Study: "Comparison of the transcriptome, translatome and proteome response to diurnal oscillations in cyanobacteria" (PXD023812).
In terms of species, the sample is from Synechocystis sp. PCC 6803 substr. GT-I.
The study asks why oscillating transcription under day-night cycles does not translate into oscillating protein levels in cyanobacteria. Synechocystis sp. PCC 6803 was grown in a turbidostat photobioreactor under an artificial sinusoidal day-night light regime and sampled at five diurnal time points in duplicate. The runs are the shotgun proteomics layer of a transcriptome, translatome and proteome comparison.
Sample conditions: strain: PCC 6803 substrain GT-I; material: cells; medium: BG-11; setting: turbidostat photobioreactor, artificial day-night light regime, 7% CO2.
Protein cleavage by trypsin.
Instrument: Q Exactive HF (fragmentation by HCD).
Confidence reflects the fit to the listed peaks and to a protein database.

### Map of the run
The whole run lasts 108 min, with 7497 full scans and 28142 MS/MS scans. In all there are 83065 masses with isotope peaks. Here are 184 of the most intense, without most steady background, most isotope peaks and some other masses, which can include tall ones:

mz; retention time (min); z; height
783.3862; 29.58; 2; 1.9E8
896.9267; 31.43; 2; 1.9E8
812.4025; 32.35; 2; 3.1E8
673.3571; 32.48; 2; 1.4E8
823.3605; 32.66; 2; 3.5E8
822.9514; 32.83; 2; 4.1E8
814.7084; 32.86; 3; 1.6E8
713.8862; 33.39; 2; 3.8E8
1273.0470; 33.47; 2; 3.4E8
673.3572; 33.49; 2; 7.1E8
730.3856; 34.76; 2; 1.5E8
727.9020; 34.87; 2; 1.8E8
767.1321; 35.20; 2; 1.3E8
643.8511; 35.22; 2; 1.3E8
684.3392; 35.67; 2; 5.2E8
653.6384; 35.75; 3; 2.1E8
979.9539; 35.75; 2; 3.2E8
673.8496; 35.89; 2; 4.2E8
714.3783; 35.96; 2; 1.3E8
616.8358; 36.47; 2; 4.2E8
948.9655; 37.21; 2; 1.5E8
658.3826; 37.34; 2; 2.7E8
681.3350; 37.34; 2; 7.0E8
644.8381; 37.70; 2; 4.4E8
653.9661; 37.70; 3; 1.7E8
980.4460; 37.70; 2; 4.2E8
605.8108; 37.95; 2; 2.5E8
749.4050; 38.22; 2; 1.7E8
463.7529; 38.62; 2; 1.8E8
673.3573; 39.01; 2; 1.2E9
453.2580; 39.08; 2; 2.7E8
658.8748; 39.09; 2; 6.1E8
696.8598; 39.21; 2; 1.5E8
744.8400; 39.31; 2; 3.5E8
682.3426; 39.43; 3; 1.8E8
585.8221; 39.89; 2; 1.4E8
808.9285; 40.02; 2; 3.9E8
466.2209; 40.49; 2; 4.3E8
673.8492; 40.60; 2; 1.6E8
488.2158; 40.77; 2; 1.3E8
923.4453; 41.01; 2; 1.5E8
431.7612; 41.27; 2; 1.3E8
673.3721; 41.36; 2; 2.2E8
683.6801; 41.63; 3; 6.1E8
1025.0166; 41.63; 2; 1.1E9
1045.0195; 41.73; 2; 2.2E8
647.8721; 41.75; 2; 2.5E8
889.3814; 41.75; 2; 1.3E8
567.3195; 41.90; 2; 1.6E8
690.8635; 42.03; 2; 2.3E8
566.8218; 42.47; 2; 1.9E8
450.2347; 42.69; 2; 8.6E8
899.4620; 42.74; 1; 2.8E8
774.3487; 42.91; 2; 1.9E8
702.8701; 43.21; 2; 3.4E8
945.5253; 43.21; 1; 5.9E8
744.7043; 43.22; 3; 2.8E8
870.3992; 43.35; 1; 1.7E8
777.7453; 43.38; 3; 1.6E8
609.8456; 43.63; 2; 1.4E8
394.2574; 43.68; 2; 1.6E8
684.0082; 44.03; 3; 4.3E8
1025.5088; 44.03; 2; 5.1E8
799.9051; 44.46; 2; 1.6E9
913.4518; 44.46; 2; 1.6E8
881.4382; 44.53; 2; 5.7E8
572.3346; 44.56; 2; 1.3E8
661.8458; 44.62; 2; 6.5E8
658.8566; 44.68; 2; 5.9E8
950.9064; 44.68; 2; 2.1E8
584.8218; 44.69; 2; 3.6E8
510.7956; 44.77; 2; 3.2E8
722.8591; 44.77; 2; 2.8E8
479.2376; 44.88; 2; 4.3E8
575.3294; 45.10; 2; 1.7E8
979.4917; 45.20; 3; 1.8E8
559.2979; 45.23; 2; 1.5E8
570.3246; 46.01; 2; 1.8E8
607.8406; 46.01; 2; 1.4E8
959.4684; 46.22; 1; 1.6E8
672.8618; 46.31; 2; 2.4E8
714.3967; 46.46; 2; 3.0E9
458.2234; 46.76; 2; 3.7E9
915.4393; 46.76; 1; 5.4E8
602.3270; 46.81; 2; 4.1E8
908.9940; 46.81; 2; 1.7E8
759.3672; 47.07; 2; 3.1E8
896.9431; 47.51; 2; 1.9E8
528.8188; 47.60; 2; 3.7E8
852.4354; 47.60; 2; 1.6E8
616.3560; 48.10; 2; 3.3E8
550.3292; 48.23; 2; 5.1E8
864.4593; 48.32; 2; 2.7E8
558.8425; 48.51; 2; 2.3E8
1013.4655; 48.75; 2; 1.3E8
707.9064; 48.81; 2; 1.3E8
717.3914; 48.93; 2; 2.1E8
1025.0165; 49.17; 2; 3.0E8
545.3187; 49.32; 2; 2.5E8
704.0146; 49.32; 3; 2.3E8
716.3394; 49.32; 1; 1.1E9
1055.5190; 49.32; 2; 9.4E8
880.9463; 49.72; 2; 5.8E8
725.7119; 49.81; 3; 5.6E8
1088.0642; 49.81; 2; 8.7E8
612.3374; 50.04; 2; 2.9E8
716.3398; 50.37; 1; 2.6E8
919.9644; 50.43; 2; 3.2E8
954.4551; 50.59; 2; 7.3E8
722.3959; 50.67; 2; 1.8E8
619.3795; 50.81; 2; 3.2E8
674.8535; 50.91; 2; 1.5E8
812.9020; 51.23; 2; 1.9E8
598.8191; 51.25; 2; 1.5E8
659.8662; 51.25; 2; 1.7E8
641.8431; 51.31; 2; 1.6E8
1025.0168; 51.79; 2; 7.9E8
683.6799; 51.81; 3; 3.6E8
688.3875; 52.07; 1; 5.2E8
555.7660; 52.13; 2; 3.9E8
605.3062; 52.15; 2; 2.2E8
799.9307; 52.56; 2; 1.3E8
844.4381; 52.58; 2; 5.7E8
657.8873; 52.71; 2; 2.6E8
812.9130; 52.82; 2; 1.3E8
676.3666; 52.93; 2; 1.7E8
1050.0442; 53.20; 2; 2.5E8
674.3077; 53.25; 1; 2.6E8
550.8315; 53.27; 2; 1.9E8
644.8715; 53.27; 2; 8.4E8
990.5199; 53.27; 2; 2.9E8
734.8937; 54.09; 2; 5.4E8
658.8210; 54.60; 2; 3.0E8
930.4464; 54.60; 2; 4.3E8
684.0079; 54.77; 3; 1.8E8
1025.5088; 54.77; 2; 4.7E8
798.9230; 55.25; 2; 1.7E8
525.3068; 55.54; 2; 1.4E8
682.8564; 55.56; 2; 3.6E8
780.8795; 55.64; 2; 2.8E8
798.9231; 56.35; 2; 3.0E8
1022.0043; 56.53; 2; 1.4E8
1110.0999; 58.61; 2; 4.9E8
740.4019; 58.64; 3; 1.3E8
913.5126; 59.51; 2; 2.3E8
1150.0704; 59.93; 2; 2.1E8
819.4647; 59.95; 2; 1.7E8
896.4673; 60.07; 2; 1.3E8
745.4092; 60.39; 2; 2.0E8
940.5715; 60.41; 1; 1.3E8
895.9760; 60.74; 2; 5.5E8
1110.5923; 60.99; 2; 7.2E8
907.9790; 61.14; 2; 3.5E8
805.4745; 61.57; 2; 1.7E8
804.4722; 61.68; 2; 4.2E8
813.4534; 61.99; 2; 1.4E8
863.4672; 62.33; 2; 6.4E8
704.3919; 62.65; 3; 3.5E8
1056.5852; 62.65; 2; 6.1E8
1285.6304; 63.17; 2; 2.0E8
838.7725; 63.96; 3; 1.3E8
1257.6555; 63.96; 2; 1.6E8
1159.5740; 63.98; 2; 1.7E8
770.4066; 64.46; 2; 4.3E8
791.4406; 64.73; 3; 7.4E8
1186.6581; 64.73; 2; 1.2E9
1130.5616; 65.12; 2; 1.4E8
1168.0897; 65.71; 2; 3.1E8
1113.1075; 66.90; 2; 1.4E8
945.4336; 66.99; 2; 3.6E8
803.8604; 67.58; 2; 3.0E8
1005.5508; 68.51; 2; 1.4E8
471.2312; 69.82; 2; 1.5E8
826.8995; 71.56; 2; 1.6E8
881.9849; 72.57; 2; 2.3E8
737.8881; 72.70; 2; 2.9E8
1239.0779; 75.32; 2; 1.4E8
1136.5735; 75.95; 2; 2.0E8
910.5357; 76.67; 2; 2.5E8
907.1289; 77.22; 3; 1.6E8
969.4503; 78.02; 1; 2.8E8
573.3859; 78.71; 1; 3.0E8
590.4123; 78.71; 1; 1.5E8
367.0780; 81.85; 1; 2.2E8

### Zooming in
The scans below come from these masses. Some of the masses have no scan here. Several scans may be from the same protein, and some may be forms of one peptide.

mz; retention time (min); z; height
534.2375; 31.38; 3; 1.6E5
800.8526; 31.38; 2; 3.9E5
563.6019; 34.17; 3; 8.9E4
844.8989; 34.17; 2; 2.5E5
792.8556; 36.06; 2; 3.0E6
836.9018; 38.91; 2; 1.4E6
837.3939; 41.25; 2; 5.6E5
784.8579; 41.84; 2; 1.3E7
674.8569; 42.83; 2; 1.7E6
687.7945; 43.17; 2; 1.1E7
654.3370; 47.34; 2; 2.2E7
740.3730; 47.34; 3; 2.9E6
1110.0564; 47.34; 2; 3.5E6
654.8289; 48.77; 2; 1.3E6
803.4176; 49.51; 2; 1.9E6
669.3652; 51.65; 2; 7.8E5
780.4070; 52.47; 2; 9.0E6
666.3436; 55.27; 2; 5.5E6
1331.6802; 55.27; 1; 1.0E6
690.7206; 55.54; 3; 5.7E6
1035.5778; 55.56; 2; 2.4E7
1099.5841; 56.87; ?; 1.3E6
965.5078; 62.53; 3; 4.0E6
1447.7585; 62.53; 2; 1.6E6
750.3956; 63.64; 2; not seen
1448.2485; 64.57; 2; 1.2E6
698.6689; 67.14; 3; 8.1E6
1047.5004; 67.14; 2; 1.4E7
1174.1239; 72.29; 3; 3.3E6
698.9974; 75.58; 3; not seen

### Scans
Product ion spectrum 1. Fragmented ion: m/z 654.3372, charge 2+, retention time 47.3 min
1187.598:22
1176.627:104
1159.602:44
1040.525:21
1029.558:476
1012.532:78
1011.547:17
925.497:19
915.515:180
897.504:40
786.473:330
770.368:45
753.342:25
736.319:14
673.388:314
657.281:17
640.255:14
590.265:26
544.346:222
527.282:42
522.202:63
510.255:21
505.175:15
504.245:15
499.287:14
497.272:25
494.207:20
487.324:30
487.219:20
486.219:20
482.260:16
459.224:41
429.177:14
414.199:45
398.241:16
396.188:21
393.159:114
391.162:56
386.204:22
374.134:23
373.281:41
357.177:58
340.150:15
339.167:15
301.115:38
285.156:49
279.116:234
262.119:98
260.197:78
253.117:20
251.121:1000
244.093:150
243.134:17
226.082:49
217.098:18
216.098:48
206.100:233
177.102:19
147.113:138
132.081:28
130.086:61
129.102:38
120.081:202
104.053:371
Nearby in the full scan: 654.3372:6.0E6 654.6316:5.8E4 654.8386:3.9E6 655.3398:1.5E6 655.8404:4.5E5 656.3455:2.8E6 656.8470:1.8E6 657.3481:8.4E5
Possible identities:
* MFNELEGNLIK (0.99)
Peak assignments: 104.05 imm M, 120.08 imm F, 129.10 y1-H2O+, 130.09 y1-NH3+, 147.11 y1+, 216.10 int(NE-CO), 226.08 int(NE-H2O), 243.13 int(EL), 244.09 int(NE), 251.12 a2+, 260.20 y2+, 262.12 int(FN), 279.12 b2+, 285.16 int(GNL), 301.12 int(EGN), 339.17 int(NEL-H2O), 357.18 int(NEL), 373.28 y3+, 391.16 int(FNE), 393.16 b3+, 398.24 int(GNLI), 414.20 int(LEGN), 486.22 int(NELE), 487.32 y4+, 494.21 a4+, 504.25 int(FNEL), 505.18 b4-NH3+, 522.20 b4+, 544.35 y5+, 673.39 y6+, 786.47 y7+, 897.50 y8-H2O+, 915.52 y8+, 1011.55 y9-H2O+, 1012.53 y9-NH3+, 1029.56 y9+, 1159.60 y10-NH3+, 1176.63 y10+

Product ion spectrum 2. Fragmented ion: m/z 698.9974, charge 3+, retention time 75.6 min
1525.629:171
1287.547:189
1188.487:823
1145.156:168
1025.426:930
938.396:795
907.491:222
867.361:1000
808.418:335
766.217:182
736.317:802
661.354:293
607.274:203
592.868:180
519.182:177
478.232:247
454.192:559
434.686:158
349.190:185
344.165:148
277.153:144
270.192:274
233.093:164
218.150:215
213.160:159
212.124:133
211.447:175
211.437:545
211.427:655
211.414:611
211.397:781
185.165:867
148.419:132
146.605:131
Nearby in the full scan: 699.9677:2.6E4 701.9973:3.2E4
Possible identities:
* LVGN[Deamidated]LYFVYSAMEEEMAK (0.95)
Peak assignments: 185.17 a2+, 213.16 b2+, 218.15 y2+, 277.15 int(LY), 349.19 y3+, 478.23 y4+, 607.27 y5+, 661.35 b6+, 736.32 y6+, 808.42 b7+, 867.36 y7+, 907.49 b8+, 938.40 y8+, 1025.43 y9+, 1188.49 y10+, 1287.55 y11+

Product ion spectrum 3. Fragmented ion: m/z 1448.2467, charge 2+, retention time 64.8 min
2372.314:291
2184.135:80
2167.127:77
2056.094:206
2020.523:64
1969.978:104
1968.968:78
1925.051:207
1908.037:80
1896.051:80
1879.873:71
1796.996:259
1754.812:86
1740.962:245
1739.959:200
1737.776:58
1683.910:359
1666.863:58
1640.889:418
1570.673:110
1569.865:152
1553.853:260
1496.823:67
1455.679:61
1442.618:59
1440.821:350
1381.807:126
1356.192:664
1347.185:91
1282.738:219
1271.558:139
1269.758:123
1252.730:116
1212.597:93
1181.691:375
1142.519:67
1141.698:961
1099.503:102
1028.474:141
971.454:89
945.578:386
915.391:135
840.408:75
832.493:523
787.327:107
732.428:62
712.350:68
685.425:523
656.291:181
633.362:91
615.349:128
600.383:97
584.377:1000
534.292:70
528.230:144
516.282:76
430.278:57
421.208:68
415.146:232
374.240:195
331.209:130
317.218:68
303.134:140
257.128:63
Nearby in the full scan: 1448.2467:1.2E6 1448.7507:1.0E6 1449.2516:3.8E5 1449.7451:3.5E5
Possible identities:
* ALPSN[Deamidated]DIQMQLNEGNQPVIFTPLGGLK (0.90)
Peak assignments: 317.22 y3+, 374.24 y4+, 415.15 int(PSN[Deamidated]D), 528.23 int(PSN[Deamidated]DI), 584.38 y6+, 656.29 int(PSN[Deamidated]DIQ), 685.43 y7+, 712.35 b7+, 832.49 y8+, 840.41 b8+, 945.58 y9+, 971.45 b9+, 1099.50 b10+, 1141.70 y11+, 1212.60 b11+, 1252.73 y12-NH3+, 1269.76 y12+, 1347.19 y25-H2O++, 1356.19 y25++, 1440.82 y14+, 1455.68 b13+, 1569.87 y15+, 1683.91 y16+, 1737.78 b16-NH3+, 1754.81 b16+, 1797.00 y17+, 1908.04 y18-NH3+, 1925.05 y18+, 2056.09 y19+, 2167.13 y20-NH3+, 2184.14 y20+

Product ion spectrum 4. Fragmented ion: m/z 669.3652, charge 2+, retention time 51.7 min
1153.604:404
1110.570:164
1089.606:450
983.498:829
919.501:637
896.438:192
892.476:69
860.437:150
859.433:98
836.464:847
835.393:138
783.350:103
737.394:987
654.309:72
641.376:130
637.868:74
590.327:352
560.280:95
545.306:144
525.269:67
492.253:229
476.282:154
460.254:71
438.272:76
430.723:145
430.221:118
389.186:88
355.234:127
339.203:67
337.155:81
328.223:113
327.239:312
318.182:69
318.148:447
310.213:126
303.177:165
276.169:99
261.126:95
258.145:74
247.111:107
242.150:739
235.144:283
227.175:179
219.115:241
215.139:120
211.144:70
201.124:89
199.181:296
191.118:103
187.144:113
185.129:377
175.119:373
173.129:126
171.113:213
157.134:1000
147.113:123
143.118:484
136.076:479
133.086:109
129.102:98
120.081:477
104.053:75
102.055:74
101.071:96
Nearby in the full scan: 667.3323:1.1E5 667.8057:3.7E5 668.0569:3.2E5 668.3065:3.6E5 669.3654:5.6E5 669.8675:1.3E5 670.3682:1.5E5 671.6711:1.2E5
Possible identities:
* AIGIM[Oxidation]VFNSLTR (0.99)
Peak assignments: 104.05 imm M, 120.08 imm F, 143.12 int(IG-CO), 157.13 a2+, 171.11 int(IG), 173.13 int(SL-CO), 175.12 y1+, 185.13 b2+, 187.14 int(LT-CO), 201.12 int(SL), 215.14 int(LT), 219.12 int(M[Oxidation]V-CO), 242.15 b3+, 247.11 int(M[Oxidation]V), 261.13 int(IM[Oxidation]), 276.17 y2+, 318.15 int(GIM[Oxidation]), 327.24 a4+, 355.23 b4+, 438.27 b5-CH4SO+, 460.25 y8-CH4SO++, 476.28 y4+, 492.25 y8++, 590.33 y5+, 737.39 y6+, 836.46 y7+, 919.50 y8-CH4SO+, 983.50 y8+, 1089.61 y10-CH4SO+, 1153.60 y10+

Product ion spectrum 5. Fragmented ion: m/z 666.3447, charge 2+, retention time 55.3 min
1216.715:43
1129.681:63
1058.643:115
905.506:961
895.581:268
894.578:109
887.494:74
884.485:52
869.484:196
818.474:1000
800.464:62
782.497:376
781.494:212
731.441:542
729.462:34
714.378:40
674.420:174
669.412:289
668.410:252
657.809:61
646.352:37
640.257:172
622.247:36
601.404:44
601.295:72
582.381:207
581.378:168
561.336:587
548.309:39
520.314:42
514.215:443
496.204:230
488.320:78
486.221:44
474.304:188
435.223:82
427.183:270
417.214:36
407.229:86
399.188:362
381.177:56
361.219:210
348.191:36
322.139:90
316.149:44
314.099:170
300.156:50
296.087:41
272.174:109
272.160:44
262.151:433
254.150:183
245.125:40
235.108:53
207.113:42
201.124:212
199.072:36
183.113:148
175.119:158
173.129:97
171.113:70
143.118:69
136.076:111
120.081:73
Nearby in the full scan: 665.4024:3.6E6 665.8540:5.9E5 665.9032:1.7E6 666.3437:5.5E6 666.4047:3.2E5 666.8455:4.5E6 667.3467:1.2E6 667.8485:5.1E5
Possible identities:
* [Gln->pyro-Glu]-QSDLSSGLSLVSR (0.99)
Peak assignments: 143.12 int(GL-CO), 171.11 int(GL), 175.12 y1+, 199.07 b2+, 245.13 y2-NH3+, 262.15 y2+, 296.09 b3-H2O+, 314.10 b3+, 316.15 int(SDL), 361.22 y3+, 399.19 a4+, 427.18 b4+, 474.30 y4+, 486.22 a5+, 496.20 b5-H2O+, 514.22 b5+, 561.34 y5+, 640.26 b7-H2O+, 674.42 y6+, 731.44 y7+, 800.46 y8-H2O+, 818.47 y8+, 887.49 y9-H2O+, 905.51 y9+
Apparently also in the isolation window: LSAYLLSPIVPR, charge 2, m/z 664.90; its peaks: 201.12 b2+, 272.16 b3+, 272.17 y2+, 435.22 b4+, 548.31 b5+, 581.38 y5+, 668.41 y6+, 781.49 y7+, 894.58 y8+

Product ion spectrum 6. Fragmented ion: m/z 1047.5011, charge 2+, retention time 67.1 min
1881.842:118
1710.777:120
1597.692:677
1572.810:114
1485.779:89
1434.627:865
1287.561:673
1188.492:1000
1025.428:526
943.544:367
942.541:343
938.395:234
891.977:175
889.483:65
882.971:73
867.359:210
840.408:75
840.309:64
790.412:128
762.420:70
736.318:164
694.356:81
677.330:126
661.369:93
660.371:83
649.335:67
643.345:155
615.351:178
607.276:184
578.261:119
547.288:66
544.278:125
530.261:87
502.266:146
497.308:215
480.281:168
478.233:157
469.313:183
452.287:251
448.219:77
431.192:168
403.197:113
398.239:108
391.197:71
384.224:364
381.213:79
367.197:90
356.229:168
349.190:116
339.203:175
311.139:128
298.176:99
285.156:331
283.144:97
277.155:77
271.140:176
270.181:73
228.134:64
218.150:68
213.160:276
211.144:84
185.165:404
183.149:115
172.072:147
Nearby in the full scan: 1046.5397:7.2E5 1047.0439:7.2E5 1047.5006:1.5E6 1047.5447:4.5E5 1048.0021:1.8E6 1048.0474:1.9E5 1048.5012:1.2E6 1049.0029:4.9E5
Compared with scan 2, the neutral mass is about 0.98 Da lighter. The peaks in common include that scan's y4+, y5+, y6+, y7+, y8+, y9+, y10+ and y11+. Shifted by that mass: scan 2's b6+ to 660.37.
Possible identities:
* LVGNLYFVYSAMEEEMAK (0.99)
Peak assignments: 172.07 int(GN), 185.17 a2+, 213.16 b2+, 218.15 y2+, 228.13 int(NL), 270.18 b3+, 271.14 int(VGN), 277.16 int(LY), 283.14 int(YF-CO), 285.16 int(GNL), 311.14 int(YF), 349.19 y3+, 356.23 a4+, 367.20 b4-NH3+, 384.22 b4+, 391.20 int(NLY), 448.22 int(GNLY), 469.31 a5+, 478.23 y4+, 480.28 b5-NH3+, 497.31 b5+, 607.28 y5+, 643.35 b6-NH3+, 660.37 b6+, 736.32 y6+, 790.41 b7-NH3+, 867.36 y7+, 889.48 b8-NH3+, 938.40 y8+, 1025.43 y9+, 1188.49 y10+, 1287.56 y11+, 1434.63 y12+, 1597.69 y13+, 1710.78 y14+, 1881.84 y16+

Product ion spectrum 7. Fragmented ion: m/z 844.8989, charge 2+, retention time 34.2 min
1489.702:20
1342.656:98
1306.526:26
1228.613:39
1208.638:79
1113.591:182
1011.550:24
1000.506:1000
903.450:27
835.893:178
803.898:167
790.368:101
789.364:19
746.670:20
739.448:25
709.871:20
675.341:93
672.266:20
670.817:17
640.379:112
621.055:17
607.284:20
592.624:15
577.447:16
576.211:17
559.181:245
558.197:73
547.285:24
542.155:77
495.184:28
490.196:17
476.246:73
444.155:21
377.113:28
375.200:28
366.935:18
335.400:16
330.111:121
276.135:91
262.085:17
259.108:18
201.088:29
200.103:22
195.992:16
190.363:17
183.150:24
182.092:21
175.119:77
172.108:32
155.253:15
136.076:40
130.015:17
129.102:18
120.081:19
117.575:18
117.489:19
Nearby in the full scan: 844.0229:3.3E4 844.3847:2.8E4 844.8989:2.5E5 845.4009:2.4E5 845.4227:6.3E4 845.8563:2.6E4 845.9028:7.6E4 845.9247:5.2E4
Possible identities:
* QAM[Oxidation]NDLPIDQATAER (0.99)
Peak assignments: 172.11 a2+, 175.12 y1+, 182.09 b2-H2O+, 200.10 b2+, 201.09 int(AE), 262.09 int(M[Oxidation]N), 330.11 b3-NH3+, 375.20 y3+, 377.11 int(M[Oxidation]ND), 444.16 b4-NH3+, 476.25 y4+, 490.20 int(M[Oxidation]NDL), 547.29 y5+, 558.20 b5-H2O+, 559.18 b5-NH3+, 576.21 b5+, 672.27 b6-NH3+, 675.34 y6+, 790.37 y7+, 835.89 prec-H2O++, 903.45 y8+, 1000.51 y9+, 1113.59 y10+, 1228.61 y11+, 1342.66 y12+, 1489.70 y13+

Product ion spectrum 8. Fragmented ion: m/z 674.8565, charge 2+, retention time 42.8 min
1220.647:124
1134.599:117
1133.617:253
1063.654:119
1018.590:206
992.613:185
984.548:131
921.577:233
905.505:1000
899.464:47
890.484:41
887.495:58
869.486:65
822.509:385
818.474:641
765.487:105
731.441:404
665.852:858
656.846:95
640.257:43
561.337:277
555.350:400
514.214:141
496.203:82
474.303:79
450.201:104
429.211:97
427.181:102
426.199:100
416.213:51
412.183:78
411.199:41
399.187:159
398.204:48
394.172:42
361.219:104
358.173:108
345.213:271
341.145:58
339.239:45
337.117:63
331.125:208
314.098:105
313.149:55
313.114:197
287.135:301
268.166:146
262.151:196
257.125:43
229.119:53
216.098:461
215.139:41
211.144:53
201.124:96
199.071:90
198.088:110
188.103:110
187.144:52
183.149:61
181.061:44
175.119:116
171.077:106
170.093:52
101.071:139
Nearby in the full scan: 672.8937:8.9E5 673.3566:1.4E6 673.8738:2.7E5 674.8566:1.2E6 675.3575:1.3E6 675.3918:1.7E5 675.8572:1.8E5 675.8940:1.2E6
Relative to scan 5, this peptide measures about 17.02 Da heavier. Shared peaks include that scan's y1+, y2+, y3+, y4+, y5+, y7+, y8+ and y9+. Shifted by that mass: that scan's b2+ to 216.10, b3+ to 331.13.
Possible identities:
* QSDLSSGLSLVSR (0.99)
Peak assignments: 101.07 a1+, 175.12 y1+, 188.10 a2+, 198.09 b2-H2O+, 199.07 b2-NH3+, 201.12 int(LS), 216.10 b2+, 229.12 int(DL), 262.15 y2+, 313.11 b3-H2O+, 314.10 b3-NH3+, 331.13 b3+, 361.22 y3+, 426.20 b4-H2O+, 427.18 b4-NH3+, 474.30 y4+, 514.21 b5-NH3+, 561.34 y5+, 665.85 prec-H2O++, 731.44 y7+, 818.47 y8+, 887.50 y9-H2O+, 905.51 y9+, 1018.59 y10+, 1133.62 y11+, 1220.65 y12+
Apparently also in the isolation window: TNAAAVGPIPLPTK, charge 2, m/z 675.39; its peaks: 287.14 b3+, 345.21 y3+, 358.17 b4+, 429.21 b5+, 555.35 y5+, 765.49 y7+, 822.51 y8+, 921.58 y9+, 992.61 y10+, 1063.65 y11+

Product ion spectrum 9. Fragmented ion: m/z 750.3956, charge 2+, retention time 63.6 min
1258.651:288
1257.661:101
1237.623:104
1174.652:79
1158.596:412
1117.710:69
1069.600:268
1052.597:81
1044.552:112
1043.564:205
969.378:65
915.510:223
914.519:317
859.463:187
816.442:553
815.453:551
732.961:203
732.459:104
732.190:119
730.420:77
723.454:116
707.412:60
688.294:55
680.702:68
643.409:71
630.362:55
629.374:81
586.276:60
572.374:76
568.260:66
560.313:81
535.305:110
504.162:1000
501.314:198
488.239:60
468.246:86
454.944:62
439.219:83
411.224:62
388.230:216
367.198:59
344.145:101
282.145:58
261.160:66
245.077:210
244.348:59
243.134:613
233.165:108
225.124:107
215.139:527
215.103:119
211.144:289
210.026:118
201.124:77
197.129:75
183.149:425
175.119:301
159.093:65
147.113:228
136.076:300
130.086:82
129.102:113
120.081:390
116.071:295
Possible identities:
* ELVDEVWQIVNR (0.99)
Peak assignments: 159.09 imm W, 175.12 y1+, 215.14 a2+, 225.12 b2-H2O+, 243.13 b2+, 344.15 int(VDE), 388.23 y3+, 439.22 b4-H2O+, 501.31 y4+, 568.26 b5-H2O+, 586.28 b5+, 629.37 y5+, 815.45 y6+, 914.52 y7+, 1043.56 y8+, 1158.60 y9+, 1257.66 y10+

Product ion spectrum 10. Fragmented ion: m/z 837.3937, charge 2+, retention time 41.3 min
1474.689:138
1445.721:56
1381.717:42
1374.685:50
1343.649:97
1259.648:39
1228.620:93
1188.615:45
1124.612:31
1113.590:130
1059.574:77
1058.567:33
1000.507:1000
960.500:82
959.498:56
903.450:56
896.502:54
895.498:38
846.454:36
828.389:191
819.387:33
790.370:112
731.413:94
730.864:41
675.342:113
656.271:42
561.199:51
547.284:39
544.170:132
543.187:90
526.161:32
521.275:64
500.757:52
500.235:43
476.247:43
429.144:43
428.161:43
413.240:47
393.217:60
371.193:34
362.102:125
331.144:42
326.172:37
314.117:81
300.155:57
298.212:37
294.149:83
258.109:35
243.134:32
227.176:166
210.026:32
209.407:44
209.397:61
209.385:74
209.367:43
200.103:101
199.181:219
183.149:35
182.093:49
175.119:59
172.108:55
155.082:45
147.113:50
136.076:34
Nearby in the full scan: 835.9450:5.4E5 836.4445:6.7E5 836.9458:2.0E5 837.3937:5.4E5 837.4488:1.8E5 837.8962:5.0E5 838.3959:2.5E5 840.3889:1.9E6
Against scan 7, the neutral mass is about 15.01 Da lighter. The peaks in common include scan 7's y4+, y5+, y6+, y7+, y8+, y9+, y10+ and y11+. Shifted by that mass: that scan's b5+ to 561.20, y13+ to 1474.69.
Possible identities:
* QAMN[Deamidated]DLPIDQATAER (0.99)
Peak assignments: 172.11 a2+, 175.12 y1+, 182.09 b2-H2O+, 200.10 b2+, 314.12 b3-NH3+, 326.17 int(DLP), 331.14 b3+, 362.10 int(MN[Deamidated]D), 428.16 b4-H2O+, 429.14 b4-NH3+, 476.25 y4+, 500.76 y9++, 543.19 b5-H2O+, 544.17 b5-NH3+, 547.28 y5+, 561.20 b5+, 656.27 b6-H2O+, 675.34 y6+, 790.37 y7+, 828.39 prec-H2O++, 903.45 y8+, 1000.51 y9+, 1113.59 y10+, 1228.62 y11+, 1343.65 y12+, 1474.69 y13+

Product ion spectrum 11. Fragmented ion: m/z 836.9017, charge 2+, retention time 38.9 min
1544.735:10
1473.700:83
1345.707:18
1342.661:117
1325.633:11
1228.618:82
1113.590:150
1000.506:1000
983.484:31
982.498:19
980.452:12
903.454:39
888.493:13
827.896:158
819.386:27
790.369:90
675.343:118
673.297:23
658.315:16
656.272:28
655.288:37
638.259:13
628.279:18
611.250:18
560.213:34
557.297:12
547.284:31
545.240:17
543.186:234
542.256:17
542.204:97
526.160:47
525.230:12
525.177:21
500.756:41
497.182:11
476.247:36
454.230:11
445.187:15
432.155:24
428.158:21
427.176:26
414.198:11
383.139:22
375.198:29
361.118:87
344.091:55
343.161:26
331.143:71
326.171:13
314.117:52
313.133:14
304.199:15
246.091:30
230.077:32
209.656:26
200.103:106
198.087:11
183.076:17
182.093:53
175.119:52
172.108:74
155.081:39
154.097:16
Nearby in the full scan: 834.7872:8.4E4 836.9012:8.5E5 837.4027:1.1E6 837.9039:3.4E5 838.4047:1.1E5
Against scan 10, the neutral mass is about 0.98 Da lighter. Recurring here: scan 10's y5+, y6+, y7+, y8+, y9+, y9++, y10+ and y11+. Moved by the same mass: that scan's b5+ to 560.21, y12+ to 1342.66, y13+ to 1473.70.
Possible identities:
* QAMNDLPIDQATAER (0.99)
Peak assignments: 172.11 a2+, 175.12 y1+, 182.09 b2-H2O+, 183.08 b2-NH3+, 200.10 b2+, 230.08 int(ND), 246.09 int(MN), 313.13 b3-H2O+, 314.12 b3-NH3+, 326.17 int(DLP), 331.14 b3+, 343.16 int(NDL), 361.12 int(MND), 375.20 y3+, 427.18 b4-H2O+, 428.16 b4-NH3+, 432.16 int(AMND), 445.19 b4+, 454.23 int(PIDQ), 476.25 y4+, 500.76 y9++, 542.20 b5-H2O+, 543.19 b5-NH3+, 547.28 y5+, 557.30 y10++, 560.21 b5+, 655.29 b6-H2O+, 656.27 b6-NH3+, 658.32 y6-NH3+, 673.30 b6+, 675.34 y6+, 790.37 y7+, 827.90 prec-H2O++, 903.45 y8+, 980.45 b9-H2O+, 982.50 y9-H2O+, 983.48 y9-NH3+, 1000.51 y9+, 1113.59 y10+, 1228.62 y11+, 1325.63 y12-NH3+, 1342.66 y12+, 1473.70 y13+, 1544.74 y14+

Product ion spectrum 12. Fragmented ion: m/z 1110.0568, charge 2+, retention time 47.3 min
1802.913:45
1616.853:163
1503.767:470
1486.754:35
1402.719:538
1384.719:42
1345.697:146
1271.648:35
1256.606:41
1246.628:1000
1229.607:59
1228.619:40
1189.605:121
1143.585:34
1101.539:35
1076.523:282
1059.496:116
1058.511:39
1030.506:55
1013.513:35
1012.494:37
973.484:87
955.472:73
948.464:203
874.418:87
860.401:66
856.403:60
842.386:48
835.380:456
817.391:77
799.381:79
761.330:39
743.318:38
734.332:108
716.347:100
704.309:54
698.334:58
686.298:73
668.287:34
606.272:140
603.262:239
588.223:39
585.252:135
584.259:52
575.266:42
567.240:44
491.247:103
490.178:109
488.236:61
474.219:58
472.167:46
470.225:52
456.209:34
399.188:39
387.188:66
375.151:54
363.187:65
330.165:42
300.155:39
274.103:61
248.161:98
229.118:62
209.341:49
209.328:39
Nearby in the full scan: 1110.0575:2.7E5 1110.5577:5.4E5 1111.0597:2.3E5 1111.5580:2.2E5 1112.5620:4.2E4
Possible identities:
* IDTSGELTGVGIQITQDQDTK (0.99)
Peak assignments: 229.12 b2+, 248.16 y2+, 274.10 int(SGE), 300.16 int(GEL), 330.17 b3+, 363.19 y3+, 375.15 int(TSGE), 387.19 int(SGEL), 399.19 b4-H2O+, 456.21 b5-H2O+, 474.22 b5+, 491.25 y4+, 575.27 a6+, 585.25 b6-H2O+, 603.26 b6+, 606.27 y5+, 698.33 b7-H2O+, 716.35 b7+, 734.33 y6+, 799.38 b8-H2O+, 817.39 b8+, 835.38 y7+, 856.40 b9-H2O+, 874.42 b9+, 948.46 y8+, 955.47 b10-H2O+, 973.48 b10+, 1012.49 b11-H2O+, 1030.51 b11+, 1058.51 y9-H2O+, 1059.50 y9-NH3+, 1076.52 y9+, 1101.54 prec-NH3++, 1143.59 b12+, 1189.61 y10+, 1228.62 y11-H2O+, 1229.61 y11-NH3+, 1246.63 y11+, 1271.65 b13+, 1345.70 y12+, 1402.72 y13+, 1503.77 y14+, 1616.85 y15+, 1802.91 y17+

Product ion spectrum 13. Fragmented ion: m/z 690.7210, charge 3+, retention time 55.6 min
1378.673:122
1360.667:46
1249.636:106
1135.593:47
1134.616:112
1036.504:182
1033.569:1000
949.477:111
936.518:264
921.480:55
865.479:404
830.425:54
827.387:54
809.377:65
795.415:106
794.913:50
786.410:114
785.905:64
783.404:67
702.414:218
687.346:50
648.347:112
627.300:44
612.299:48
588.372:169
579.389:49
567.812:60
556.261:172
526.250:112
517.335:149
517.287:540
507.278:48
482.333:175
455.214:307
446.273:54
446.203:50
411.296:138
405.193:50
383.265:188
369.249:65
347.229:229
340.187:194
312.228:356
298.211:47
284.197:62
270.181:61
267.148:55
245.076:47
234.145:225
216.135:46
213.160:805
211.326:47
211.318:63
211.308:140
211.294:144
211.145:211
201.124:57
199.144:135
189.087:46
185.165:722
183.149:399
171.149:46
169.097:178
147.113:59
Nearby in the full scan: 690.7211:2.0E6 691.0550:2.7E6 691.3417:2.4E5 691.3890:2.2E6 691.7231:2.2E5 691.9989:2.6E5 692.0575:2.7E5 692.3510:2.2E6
Possible identities:
* IVVVAPIEDTPAYNAGILSK (0.99)
Peak assignments: 147.11 y1+, 169.10 int(AP), 171.15 int(VV-CO), 183.15 int(PI-CO), 185.17 a2+, 199.14 int(VV), 201.12 int(LS), 211.15 int(PI), 213.16 b2+, 216.14 y2-H2O+, 234.15 y2+, 245.08 int(ED), 270.18 int(VVA), 284.20 int(GIL), 298.21 int(VVV), 312.23 b3+, 340.19 int(PIE), 347.23 y3+, 369.25 int(VVVA), 411.30 b4+, 446.20 int(PAYN), 455.21 int(PIED), 482.33 b5+, 517.29 y10++, 517.34 y5+, 556.26 int(PIEDT), 567.81 y11++, 579.39 b6+, 588.37 y6+, 702.41 y7+, 785.91 y15-H2O++, 786.41 y15-H2O++ 13C, 794.91 y15++, 830.43 y16++, 865.48 y8+, 936.52 y9+, 1033.57 y10+, 1134.62 y11+, 1249.64 y12+, 1360.67 y13-H2O+, 1378.67 y13+

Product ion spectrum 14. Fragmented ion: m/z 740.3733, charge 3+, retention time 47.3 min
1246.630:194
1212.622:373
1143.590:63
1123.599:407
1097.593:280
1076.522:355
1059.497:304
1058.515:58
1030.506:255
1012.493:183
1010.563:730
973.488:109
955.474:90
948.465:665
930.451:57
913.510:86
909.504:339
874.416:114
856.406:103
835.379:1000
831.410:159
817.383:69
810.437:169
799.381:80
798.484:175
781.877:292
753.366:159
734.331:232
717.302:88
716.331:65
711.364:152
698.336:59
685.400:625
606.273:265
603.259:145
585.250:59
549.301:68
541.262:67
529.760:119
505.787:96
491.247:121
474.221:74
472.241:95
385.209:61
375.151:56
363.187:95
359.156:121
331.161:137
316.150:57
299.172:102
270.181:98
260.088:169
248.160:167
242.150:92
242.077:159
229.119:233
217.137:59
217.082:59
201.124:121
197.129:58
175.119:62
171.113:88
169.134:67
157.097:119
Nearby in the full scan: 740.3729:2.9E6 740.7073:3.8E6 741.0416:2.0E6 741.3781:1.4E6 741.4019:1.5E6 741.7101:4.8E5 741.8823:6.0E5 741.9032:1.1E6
The same neutral mass as scan 12, at another charge and at about the same time. Shared peaks include scan 12's y3+, y4+, y5+, y6+, y7+, y8+, y9+ and y11+.
Possible identities:
* IDTSGELTGVGIQITQDQDTK (0.99)
Peak assignments: 157.10 int(GV), 171.11 int(GI), 201.12 a2+, 217.08 int(DT), 229.12 b2+, 242.15 int(IQ), 248.16 y2+, 270.18 int(VGI), 299.17 int(GIQ), 359.16 y6-NH3++, 363.19 y3+, 375.15 int(TSGE), 474.22 b5+, 491.25 y4+, 529.76 y9-H2O++, 585.25 b6-H2O+, 603.26 b6+, 606.27 y5+, 698.34 b7-H2O+, 717.30 y6-NH3+, 734.33 y6+, 799.38 b8-H2O+, 835.38 y7+, 856.41 b9-H2O+, 874.42 b9+, 930.45 y8-H2O+, 948.47 y8+, 955.47 b10-H2O+, 973.49 b10+, 1012.49 b11-H2O+, 1030.51 b11+, 1058.52 y9-H2O+, 1059.50 y9-NH3+, 1076.52 y9+, 1143.59 b12+, 1246.63 y11+

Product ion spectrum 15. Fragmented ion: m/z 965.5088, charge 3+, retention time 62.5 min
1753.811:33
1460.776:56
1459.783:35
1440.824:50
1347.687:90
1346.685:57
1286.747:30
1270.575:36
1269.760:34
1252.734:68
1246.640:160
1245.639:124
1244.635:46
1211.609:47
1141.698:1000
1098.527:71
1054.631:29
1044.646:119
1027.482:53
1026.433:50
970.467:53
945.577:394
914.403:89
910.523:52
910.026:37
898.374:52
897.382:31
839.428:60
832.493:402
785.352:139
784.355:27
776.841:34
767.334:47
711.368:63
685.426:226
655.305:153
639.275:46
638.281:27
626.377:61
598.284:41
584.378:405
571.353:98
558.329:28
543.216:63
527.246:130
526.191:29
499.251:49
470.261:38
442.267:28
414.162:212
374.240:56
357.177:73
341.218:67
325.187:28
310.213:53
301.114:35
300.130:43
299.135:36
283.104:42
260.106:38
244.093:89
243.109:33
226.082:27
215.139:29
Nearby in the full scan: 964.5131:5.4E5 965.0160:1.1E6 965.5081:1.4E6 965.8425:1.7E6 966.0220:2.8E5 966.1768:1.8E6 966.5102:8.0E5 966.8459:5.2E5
Relative to scan 3, the neutral mass is about 0.97 Da lighter. Recurring here: that scan's y4+, y6+, y7+, y8+, y9+, y11+, y12+ and y14+. Shifted by that mass: scan 3's b7+ to 711.37, b8+ to 839.43, b9+ to 970.47, b10+ to 1098.53, b11+ to 1211.61.
Possible identities:
* ALPSNDIQMQLNEGNQPVIFTPLGGLK (0.99)
Peak assignments: 243.11 int(NQ), 260.11 int(QM), 283.10 int(NEG-H2O), 299.14 int(PSN), 300.13 int(GNQ), 301.11 int(NEG), 310.21 int(PVI), 325.19 int(QPV), 374.24 y4+, 414.16 int(PSND), 527.25 int(PSNDI), 558.33 int(PVIFT), 571.35 y11++, 584.38 y6+, 598.28 b6+, 626.38 y12-H2O++, 655.31 int(PSNDIQ), 685.43 y7+, 711.37 b7+, 832.49 y8+, 839.43 b8+, 945.58 y9+, 970.47 b9+, 1044.65 y10+, 1098.53 b10+, 1141.70 y11+, 1211.61 b11+, 1252.73 y12-NH3+, 1269.76 y12+, 1346.69 y25-H2O++, 1440.82 y14+, 1753.81 b16+
Apparently also in the isolation window: GADLLLTPELALC[Carbamidomethyl]GYPPK, charge 2, m/z 964.51; its peaks: 244.09 b3+, 341.22 y3+, 357.18 b4+, 470.26 b5+, 1244.64 y11+

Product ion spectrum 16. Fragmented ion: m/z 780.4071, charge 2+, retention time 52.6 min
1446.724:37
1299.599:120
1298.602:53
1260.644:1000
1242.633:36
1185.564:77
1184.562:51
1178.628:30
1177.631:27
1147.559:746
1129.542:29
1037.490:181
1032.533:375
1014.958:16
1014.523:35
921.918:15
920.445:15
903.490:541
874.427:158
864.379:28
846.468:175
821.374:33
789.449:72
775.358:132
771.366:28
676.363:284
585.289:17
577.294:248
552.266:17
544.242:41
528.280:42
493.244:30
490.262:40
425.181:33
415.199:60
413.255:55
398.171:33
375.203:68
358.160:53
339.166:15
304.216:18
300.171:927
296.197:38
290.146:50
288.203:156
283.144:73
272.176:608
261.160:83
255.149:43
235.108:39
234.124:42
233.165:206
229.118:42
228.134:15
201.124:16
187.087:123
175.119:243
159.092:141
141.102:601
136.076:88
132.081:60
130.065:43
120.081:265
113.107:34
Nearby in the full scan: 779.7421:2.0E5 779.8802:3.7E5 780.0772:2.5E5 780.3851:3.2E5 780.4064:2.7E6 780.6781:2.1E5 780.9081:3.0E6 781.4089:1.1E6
Possible identities:
* IWLDEGGIVSTVDR (0.99)
Peak assignments: 159.09 imm W, 175.12 y1+, 201.12 int(TV), 228.13 int(GGI), 229.12 int(LD), 272.18 a2+, 290.15 y2+, 300.17 b2+, 358.16 int(LDE), 413.26 b3+, 415.20 int(WLD), 490.26 y4+, 528.28 b4+, 544.24 int(WLDE), 577.29 y5+, 676.36 y6+, 771.37 b7+, 789.45 y7+, 846.47 y8+, 903.49 y9+, 1014.52 y10-H2O+, 1032.53 y10+, 1129.54 y11-H2O+, 1147.56 y11+, 1242.63 y12-H2O+, 1260.64 y12+, 1446.72 y13+
Apparently also in the isolation window: FLNFYVNEEDIR, charge 2, m/z 779.88; its peaks: 261.16 b2+, 288.20 y2+, 375.20 b3+, 775.36 y6+, 874.43 y7+, 1037.49 y8+, 1184.56 y9+, 1298.60 y10+

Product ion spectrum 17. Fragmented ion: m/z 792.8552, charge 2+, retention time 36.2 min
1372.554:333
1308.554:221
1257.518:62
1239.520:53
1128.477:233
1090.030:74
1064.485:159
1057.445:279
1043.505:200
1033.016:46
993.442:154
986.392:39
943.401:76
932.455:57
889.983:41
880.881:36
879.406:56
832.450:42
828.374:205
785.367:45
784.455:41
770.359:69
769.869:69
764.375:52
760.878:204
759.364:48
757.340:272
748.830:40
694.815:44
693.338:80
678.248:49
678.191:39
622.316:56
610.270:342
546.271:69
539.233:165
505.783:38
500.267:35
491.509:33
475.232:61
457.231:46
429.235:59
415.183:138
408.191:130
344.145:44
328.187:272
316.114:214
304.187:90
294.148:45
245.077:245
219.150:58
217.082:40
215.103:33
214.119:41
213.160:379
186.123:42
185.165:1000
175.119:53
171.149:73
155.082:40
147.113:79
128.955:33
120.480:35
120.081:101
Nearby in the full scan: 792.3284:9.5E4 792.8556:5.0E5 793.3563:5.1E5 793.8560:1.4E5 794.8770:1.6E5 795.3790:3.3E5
Possible identities:
* IVDEANDAFAMNM[Oxidation]K (0.99)
Peak assignments: 120.08 imm F, 147.11 y1+, 185.17 a2+, 213.16 b2+, 215.10 int(VD), 217.08 int(DE-CO), 245.08 int(DE), 294.15 y2+, 316.11 int(DEA), 328.19 b3+, 344.15 int(VDE), 408.19 y3+, 415.18 int(VDEA), 429.24 a4+, 457.23 b4+, 475.23 y4-CH4SO+, 539.23 y4+, 546.27 y5-CH4SO+, 610.27 y5+, 693.34 y6-CH4SO+, 757.34 b7+, 764.38 y7-CH4SO+, 828.37 b8+, 879.41 y8-CH4SO+, 943.40 y8+, 993.44 y9-CH4SO+, 1057.45 y9+, 1064.49 y10-CH4SO+, 1128.48 y10+, 1239.52 y11-H2O+, 1257.52 y11+, 1308.55 y12-CH4SO+, 1372.55 y12+

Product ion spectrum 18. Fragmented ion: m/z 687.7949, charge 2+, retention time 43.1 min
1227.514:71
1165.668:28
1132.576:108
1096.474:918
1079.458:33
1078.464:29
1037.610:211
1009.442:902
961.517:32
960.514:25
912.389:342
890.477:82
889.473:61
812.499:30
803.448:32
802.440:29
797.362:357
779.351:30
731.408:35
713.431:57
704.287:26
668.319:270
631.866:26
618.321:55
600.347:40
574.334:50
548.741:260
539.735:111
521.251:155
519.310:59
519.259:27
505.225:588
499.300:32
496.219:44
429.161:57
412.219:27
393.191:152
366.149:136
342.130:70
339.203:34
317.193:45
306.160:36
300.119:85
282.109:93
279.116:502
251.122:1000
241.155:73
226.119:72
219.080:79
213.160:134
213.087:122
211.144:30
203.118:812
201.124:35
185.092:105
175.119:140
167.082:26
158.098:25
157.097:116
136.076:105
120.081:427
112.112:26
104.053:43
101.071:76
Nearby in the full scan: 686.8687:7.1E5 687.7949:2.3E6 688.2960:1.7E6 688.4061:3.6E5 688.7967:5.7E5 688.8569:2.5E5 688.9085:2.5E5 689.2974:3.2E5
Possible identities:
* FMSPDEFQSMR (0.99)
Peak assignments: 101.07 imm Q, 104.05 imm M, 120.08 imm F, 157.10 int(SP-CO), 167.08 int(SP-H2O), 175.12 y1+, 185.09 int(SP), 213.09 int(PD), 219.08 int(MS), 251.12 a2+, 279.12 b2+, 282.11 int(SPD-H2O), 300.12 int(SPD), 306.16 y2+, 342.13 int(PDE), 366.15 b3+, 393.19 y3+, 429.16 int(SPDE), 496.22 y8-H2O++, 505.23 y8++, 521.25 y4+, 539.74 y9-H2O++, 548.74 y9++, 668.32 y5+, 704.29 int(PDEFQS), 779.35 y6-H2O+, 797.36 y6+, 912.39 y7+, 1009.44 y8+, 1078.46 y9-H2O+, 1096.47 y9+, 1227.51 y10+

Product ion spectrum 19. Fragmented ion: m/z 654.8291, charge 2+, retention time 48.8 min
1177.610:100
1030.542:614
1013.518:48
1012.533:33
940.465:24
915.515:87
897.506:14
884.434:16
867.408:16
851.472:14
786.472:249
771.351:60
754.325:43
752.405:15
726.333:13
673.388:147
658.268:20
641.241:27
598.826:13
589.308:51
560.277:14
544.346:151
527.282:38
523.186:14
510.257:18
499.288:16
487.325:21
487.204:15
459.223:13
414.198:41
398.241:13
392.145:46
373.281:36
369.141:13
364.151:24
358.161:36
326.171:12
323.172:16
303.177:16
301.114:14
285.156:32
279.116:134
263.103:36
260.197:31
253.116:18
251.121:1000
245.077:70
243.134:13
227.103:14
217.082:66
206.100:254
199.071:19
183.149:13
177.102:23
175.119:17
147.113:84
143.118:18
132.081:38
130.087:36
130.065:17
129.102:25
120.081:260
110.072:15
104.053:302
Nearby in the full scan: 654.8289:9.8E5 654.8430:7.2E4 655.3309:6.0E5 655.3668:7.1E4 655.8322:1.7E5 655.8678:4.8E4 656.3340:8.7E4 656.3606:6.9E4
Relative to scan 1, this peptide measures about 0.98 Da heavier. Recurring here: that scan's y1+, y2+, y3+, y4+, y5+, y6+, y7+ and y8+. Moved by the same mass: scan 1's b4+ to 523.19, y9+ to 1030.54, y10+ to 1177.61.
Possible identities:
* MFN[Deamidated]ELEGNLIK (0.99)
Peak assignments: 104.05 imm M, 120.08 imm F, 129.10 y1-H2O+, 130.09 y1-NH3+, 147.11 y1+, 217.08 int(N[Deamidated]E-CO), 243.13 int(EL), 245.08 int(N[Deamidated]E), 251.12 a2+, 260.20 y2+, 263.10 int(FN[Deamidated]), 279.12 b2+, 285.16 int(GNL), 301.11 int(EGN), 358.16 int(N[Deamidated]EL), 373.28 y3+, 392.15 int(FN[Deamidated]E), 398.24 int(GNLI), 414.20 int(LEGN), 487.20 int(N[Deamidated]ELE), 487.33 y4+, 523.19 b4+, 544.35 y5+, 589.31 y10++, 673.39 y6+, 786.47 y7+, 897.51 y8-H2O+, 915.52 y8+, 1012.53 y9-H2O+, 1013.52 y9-NH3+, 1030.54 y9+, 1177.61 y10+

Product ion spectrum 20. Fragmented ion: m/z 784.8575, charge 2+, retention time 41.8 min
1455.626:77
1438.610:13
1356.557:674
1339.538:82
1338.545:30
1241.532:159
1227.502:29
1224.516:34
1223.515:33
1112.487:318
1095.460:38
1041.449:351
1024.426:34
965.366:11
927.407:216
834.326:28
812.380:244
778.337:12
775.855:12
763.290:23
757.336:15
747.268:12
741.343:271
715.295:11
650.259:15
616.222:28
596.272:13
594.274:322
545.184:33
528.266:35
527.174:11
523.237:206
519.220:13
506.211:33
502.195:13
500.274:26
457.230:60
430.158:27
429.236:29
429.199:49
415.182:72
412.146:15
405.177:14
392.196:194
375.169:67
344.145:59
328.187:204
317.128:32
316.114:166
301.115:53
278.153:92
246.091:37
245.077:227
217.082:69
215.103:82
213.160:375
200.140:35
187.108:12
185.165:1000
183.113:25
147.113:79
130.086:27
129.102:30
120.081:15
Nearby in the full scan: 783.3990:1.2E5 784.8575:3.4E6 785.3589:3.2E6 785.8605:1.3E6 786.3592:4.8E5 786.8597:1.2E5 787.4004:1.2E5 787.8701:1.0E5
Relative to scan 17, this peptide measures about 16.00 Da lighter. Shared peaks include scan 17's b2+, b3+, b4+, b7+ and y1+. Shifted by that mass: that scan's y2+ to 278.15, y3+ to 392.20, y4+ to 523.24, y5+ to 594.27, y8+ to 927.41.
Possible identities:
* IVDEANDAFAMNMK (0.99)
Peak assignments: 120.08 imm F, 129.10 y1-H2O+, 130.09 y1-NH3+, 147.11 y1+, 185.17 a2+, 187.11 int(VD-CO), 213.16 b2+, 215.10 int(VD), 217.08 int(DE-CO), 245.08 int(DE), 246.09 int(MN), 278.15 y2+, 301.12 int(AND), 316.11 int(DEA), 317.13 int(AMN), 328.19 b3+, 344.15 int(VDE), 375.17 y3-NH3+, 392.20 y3+, 405.18 int(DAFA), 415.18 int(VDEA), 429.24 a4+, 430.16 int(DEAN), 457.23 b4+, 500.27 a5+, 506.21 y4-NH3+, 523.24 y4+, 528.27 b5+, 594.27 y5+, 741.34 y6+, 757.34 b7+, 775.86 prec-H2O++, 812.38 y7+, 927.41 y8+, 1024.43 y9-NH3+, 1041.45 y9+, 1095.46 y10-NH3+, 1112.49 y10+, 1223.52 y11-H2O+, 1224.52 y11-H2O+ 13C, 1241.53 y11+, 1338.55 y12-H2O+, 1339.54 y12-NH3+, 1356.56 y12+, 1438.61 y13-NH3+, 1455.63 y13+

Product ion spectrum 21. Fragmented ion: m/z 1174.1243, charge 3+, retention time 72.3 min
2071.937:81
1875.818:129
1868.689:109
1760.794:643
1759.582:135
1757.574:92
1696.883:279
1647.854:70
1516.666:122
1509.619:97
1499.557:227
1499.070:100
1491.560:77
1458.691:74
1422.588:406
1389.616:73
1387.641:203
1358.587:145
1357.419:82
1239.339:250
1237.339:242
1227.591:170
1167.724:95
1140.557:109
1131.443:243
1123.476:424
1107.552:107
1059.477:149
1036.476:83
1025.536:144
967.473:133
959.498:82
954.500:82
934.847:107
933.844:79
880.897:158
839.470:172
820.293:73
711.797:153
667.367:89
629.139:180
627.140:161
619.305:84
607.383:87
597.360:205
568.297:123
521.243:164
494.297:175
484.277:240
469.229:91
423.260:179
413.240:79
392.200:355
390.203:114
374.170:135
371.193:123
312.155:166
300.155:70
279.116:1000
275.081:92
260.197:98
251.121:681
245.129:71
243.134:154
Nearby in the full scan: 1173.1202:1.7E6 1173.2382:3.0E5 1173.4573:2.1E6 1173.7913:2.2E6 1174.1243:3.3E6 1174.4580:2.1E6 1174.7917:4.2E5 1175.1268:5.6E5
Possible identities: unidentified

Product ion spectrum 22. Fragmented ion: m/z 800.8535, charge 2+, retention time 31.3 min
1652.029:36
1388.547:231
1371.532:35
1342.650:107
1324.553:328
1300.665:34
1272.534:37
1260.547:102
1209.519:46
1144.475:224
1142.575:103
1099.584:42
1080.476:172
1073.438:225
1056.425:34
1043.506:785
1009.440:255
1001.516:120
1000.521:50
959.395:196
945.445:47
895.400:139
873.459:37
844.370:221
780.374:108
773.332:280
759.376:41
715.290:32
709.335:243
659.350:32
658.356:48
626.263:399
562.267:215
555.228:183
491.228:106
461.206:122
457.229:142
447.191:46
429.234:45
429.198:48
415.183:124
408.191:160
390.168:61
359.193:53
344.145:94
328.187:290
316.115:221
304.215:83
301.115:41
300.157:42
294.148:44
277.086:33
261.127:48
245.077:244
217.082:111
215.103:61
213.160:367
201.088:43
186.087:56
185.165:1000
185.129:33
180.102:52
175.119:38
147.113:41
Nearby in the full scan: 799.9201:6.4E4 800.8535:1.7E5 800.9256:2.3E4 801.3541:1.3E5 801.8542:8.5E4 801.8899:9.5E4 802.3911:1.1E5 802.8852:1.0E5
Against scan 17, the neutral mass is about 16.00 Da heavier. The peaks in common include scan 17's b2+, b3+, b4+, y1+, y2+ and y3+. Shifted by that mass: that scan's y4+ to 555.23, y5+ to 626.26, y8+ to 959.40, y9+ to 1073.44, y10+ to 1144.48.
Possible identities:
* IVDEANDAFAM[Oxidation]NM[Oxidation]K (0.99)
Peak assignments: 147.11 y1+, 185.17 a2+, 186.09 int(AN), 201.09 int(EA), 213.16 b2+, 215.10 int(VD), 217.08 int(DE-CO), 245.08 int(DE), 294.15 y2+, 301.12 int(AND), 316.12 int(DEA), 328.19 b3+, 344.15 int(VDE), 408.19 y3+, 415.18 int(VDEA), 429.23 a4+, 457.23 b4+, 491.23 y4-CH4SO+, 555.23 y4+, 562.27 y5-CH4SO+, 626.26 y5+, 709.34 y6-CH4SO+, 773.33 y6+, 780.37 y7-CH4SO+, 844.37 y7+, 895.40 y8-CH4SO+, 959.40 y8+, 1009.44 y9-CH4SO+, 1073.44 y9+, 1080.48 y10-CH4SO+, 1144.48 y10+, 1209.52 y11-CH4SO+, 1324.55 y12-CH4SO+, 1388.55 y12+

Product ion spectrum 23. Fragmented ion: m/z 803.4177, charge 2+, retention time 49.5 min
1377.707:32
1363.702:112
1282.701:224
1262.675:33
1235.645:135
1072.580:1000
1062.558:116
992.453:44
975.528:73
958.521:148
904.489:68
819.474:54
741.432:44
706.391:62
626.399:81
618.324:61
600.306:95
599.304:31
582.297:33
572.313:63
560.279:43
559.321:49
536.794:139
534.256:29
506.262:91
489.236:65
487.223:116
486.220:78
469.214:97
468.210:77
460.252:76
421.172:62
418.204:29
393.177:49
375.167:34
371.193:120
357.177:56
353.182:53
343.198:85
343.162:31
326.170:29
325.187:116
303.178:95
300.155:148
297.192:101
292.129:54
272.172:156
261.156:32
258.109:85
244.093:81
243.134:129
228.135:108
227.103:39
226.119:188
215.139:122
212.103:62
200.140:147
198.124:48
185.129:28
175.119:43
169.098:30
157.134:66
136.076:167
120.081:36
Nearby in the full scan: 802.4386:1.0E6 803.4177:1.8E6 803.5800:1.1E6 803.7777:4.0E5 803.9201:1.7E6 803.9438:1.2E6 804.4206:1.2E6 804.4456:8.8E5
Possible identities:
* LEGAYPAYDQLIPR (0.99)
Peak assignments: 136.08 imm Y, 169.10 int(PA), 175.12 y1+, 215.14 a2+, 243.13 b2+, 244.09 int(DQ), 258.11 int(EGA), 272.17 y2+, 292.13 int(GAY), 300.16 b3+, 343.20 a4+, 353.18 b4-H2O+, 357.18 int(DQL), 371.19 b4+, 421.17 int(EGAY), 506.26 a5+, 534.26 b5+, 536.79 y9++, 618.32 y10++, 626.40 y5+, 741.43 y6+, 904.49 y7+, 975.53 y8+, 1072.58 y9+, 1235.65 y10+, 1363.70 y12+

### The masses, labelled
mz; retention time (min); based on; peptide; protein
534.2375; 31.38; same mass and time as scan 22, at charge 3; IVDEANDAFAM[Oxidation]NM[Oxidation]K; pbsA1
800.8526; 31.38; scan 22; IVDEANDAFAM[Oxidation]NM[Oxidation]K; pbsA1
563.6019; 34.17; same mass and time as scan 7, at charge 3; QAM[Oxidation]NDLPIDQATAER; pbsA1
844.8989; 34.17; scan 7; QAM[Oxidation]NDLPIDQATAER; pbsA1
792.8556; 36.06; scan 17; IVDEANDAFAMNM[Oxidation]K; pbsA1
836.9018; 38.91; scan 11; QAMNDLPIDQATAER; pbsA1
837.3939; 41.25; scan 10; QAMN[Deamidated]DLPIDQATAER; pbsA1
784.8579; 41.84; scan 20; IVDEANDAFAMNMK; pbsA1
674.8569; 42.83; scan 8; QSDLSSGLSLVSR; dnaN
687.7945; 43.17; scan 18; FMSPDEFQSMR; prc
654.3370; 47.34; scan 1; MFNELEGNLIK; pbsA1
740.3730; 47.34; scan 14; IDTSGELTGVGIQITQDQDTK; prc
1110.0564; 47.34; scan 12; IDTSGELTGVGIQITQDQDTK; prc
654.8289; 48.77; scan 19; MFN[Deamidated]ELEGNLIK; pbsA1
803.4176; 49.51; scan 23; LEGAYPAYDQLIPR; dnaN
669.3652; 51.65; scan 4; AIGIM[Oxidation]VFNSLTR; pbsA1
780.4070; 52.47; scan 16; IWLDEGGIVSTVDR; prc
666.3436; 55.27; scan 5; [Gln->pyro-Glu]-QSDLSSGLSLVSR; dnaN
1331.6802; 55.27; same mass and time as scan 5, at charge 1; [Gln->pyro-Glu]-QSDLSSGLSLVSR; dnaN
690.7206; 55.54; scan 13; IVVVAPIEDTPAYNAGILSK; prc
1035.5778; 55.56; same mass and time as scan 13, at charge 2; IVVVAPIEDTPAYNAGILSK; prc
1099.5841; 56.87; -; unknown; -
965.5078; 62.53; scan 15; ALPSNDIQMQLNEGNQPVIFTPLGGLK; dnaN
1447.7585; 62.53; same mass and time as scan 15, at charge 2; ALPSNDIQMQLNEGNQPVIFTPLGGLK; dnaN
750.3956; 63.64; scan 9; ELVDEVWQIVNR; prc
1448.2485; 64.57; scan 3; ALPSN[Deamidated]DIQMQLNEGNQPVIFTPLGGLK; dnaN
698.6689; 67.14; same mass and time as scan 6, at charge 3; LVGNLYFVYSAMEEEMAK; pbsA1
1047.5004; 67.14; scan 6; LVGNLYFVYSAMEEEMAK; pbsA1
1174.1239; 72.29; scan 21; unknown; -
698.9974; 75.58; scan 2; LVGN[Deamidated]LYFVYSAMEEEMAK; pbsA1

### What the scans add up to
- Scans 1, 2, 4, 6, 7, 10, 11, 17, 19, 20 and 22: 5 peptides of Heme oxygenase 1 (pbsA1, P72849). These scans cover residues 42-59 and 173-224 of its 240 residues.
- Scans 3, 5, 8, 15 and 23: 3 peptides of Beta sliding clamp (dnaN, P72856). These scans cover residues 7-19, 258-271 and 353-379 of its 391 residues.
- Scans 9, 12, 13, 14, 16 and 18: 5 peptides of Carboxyl-terminal-processing protease (prc, P73458). These scans cover residues 42-53, 101-132, 134-153 and 273-286 of its 423 residues.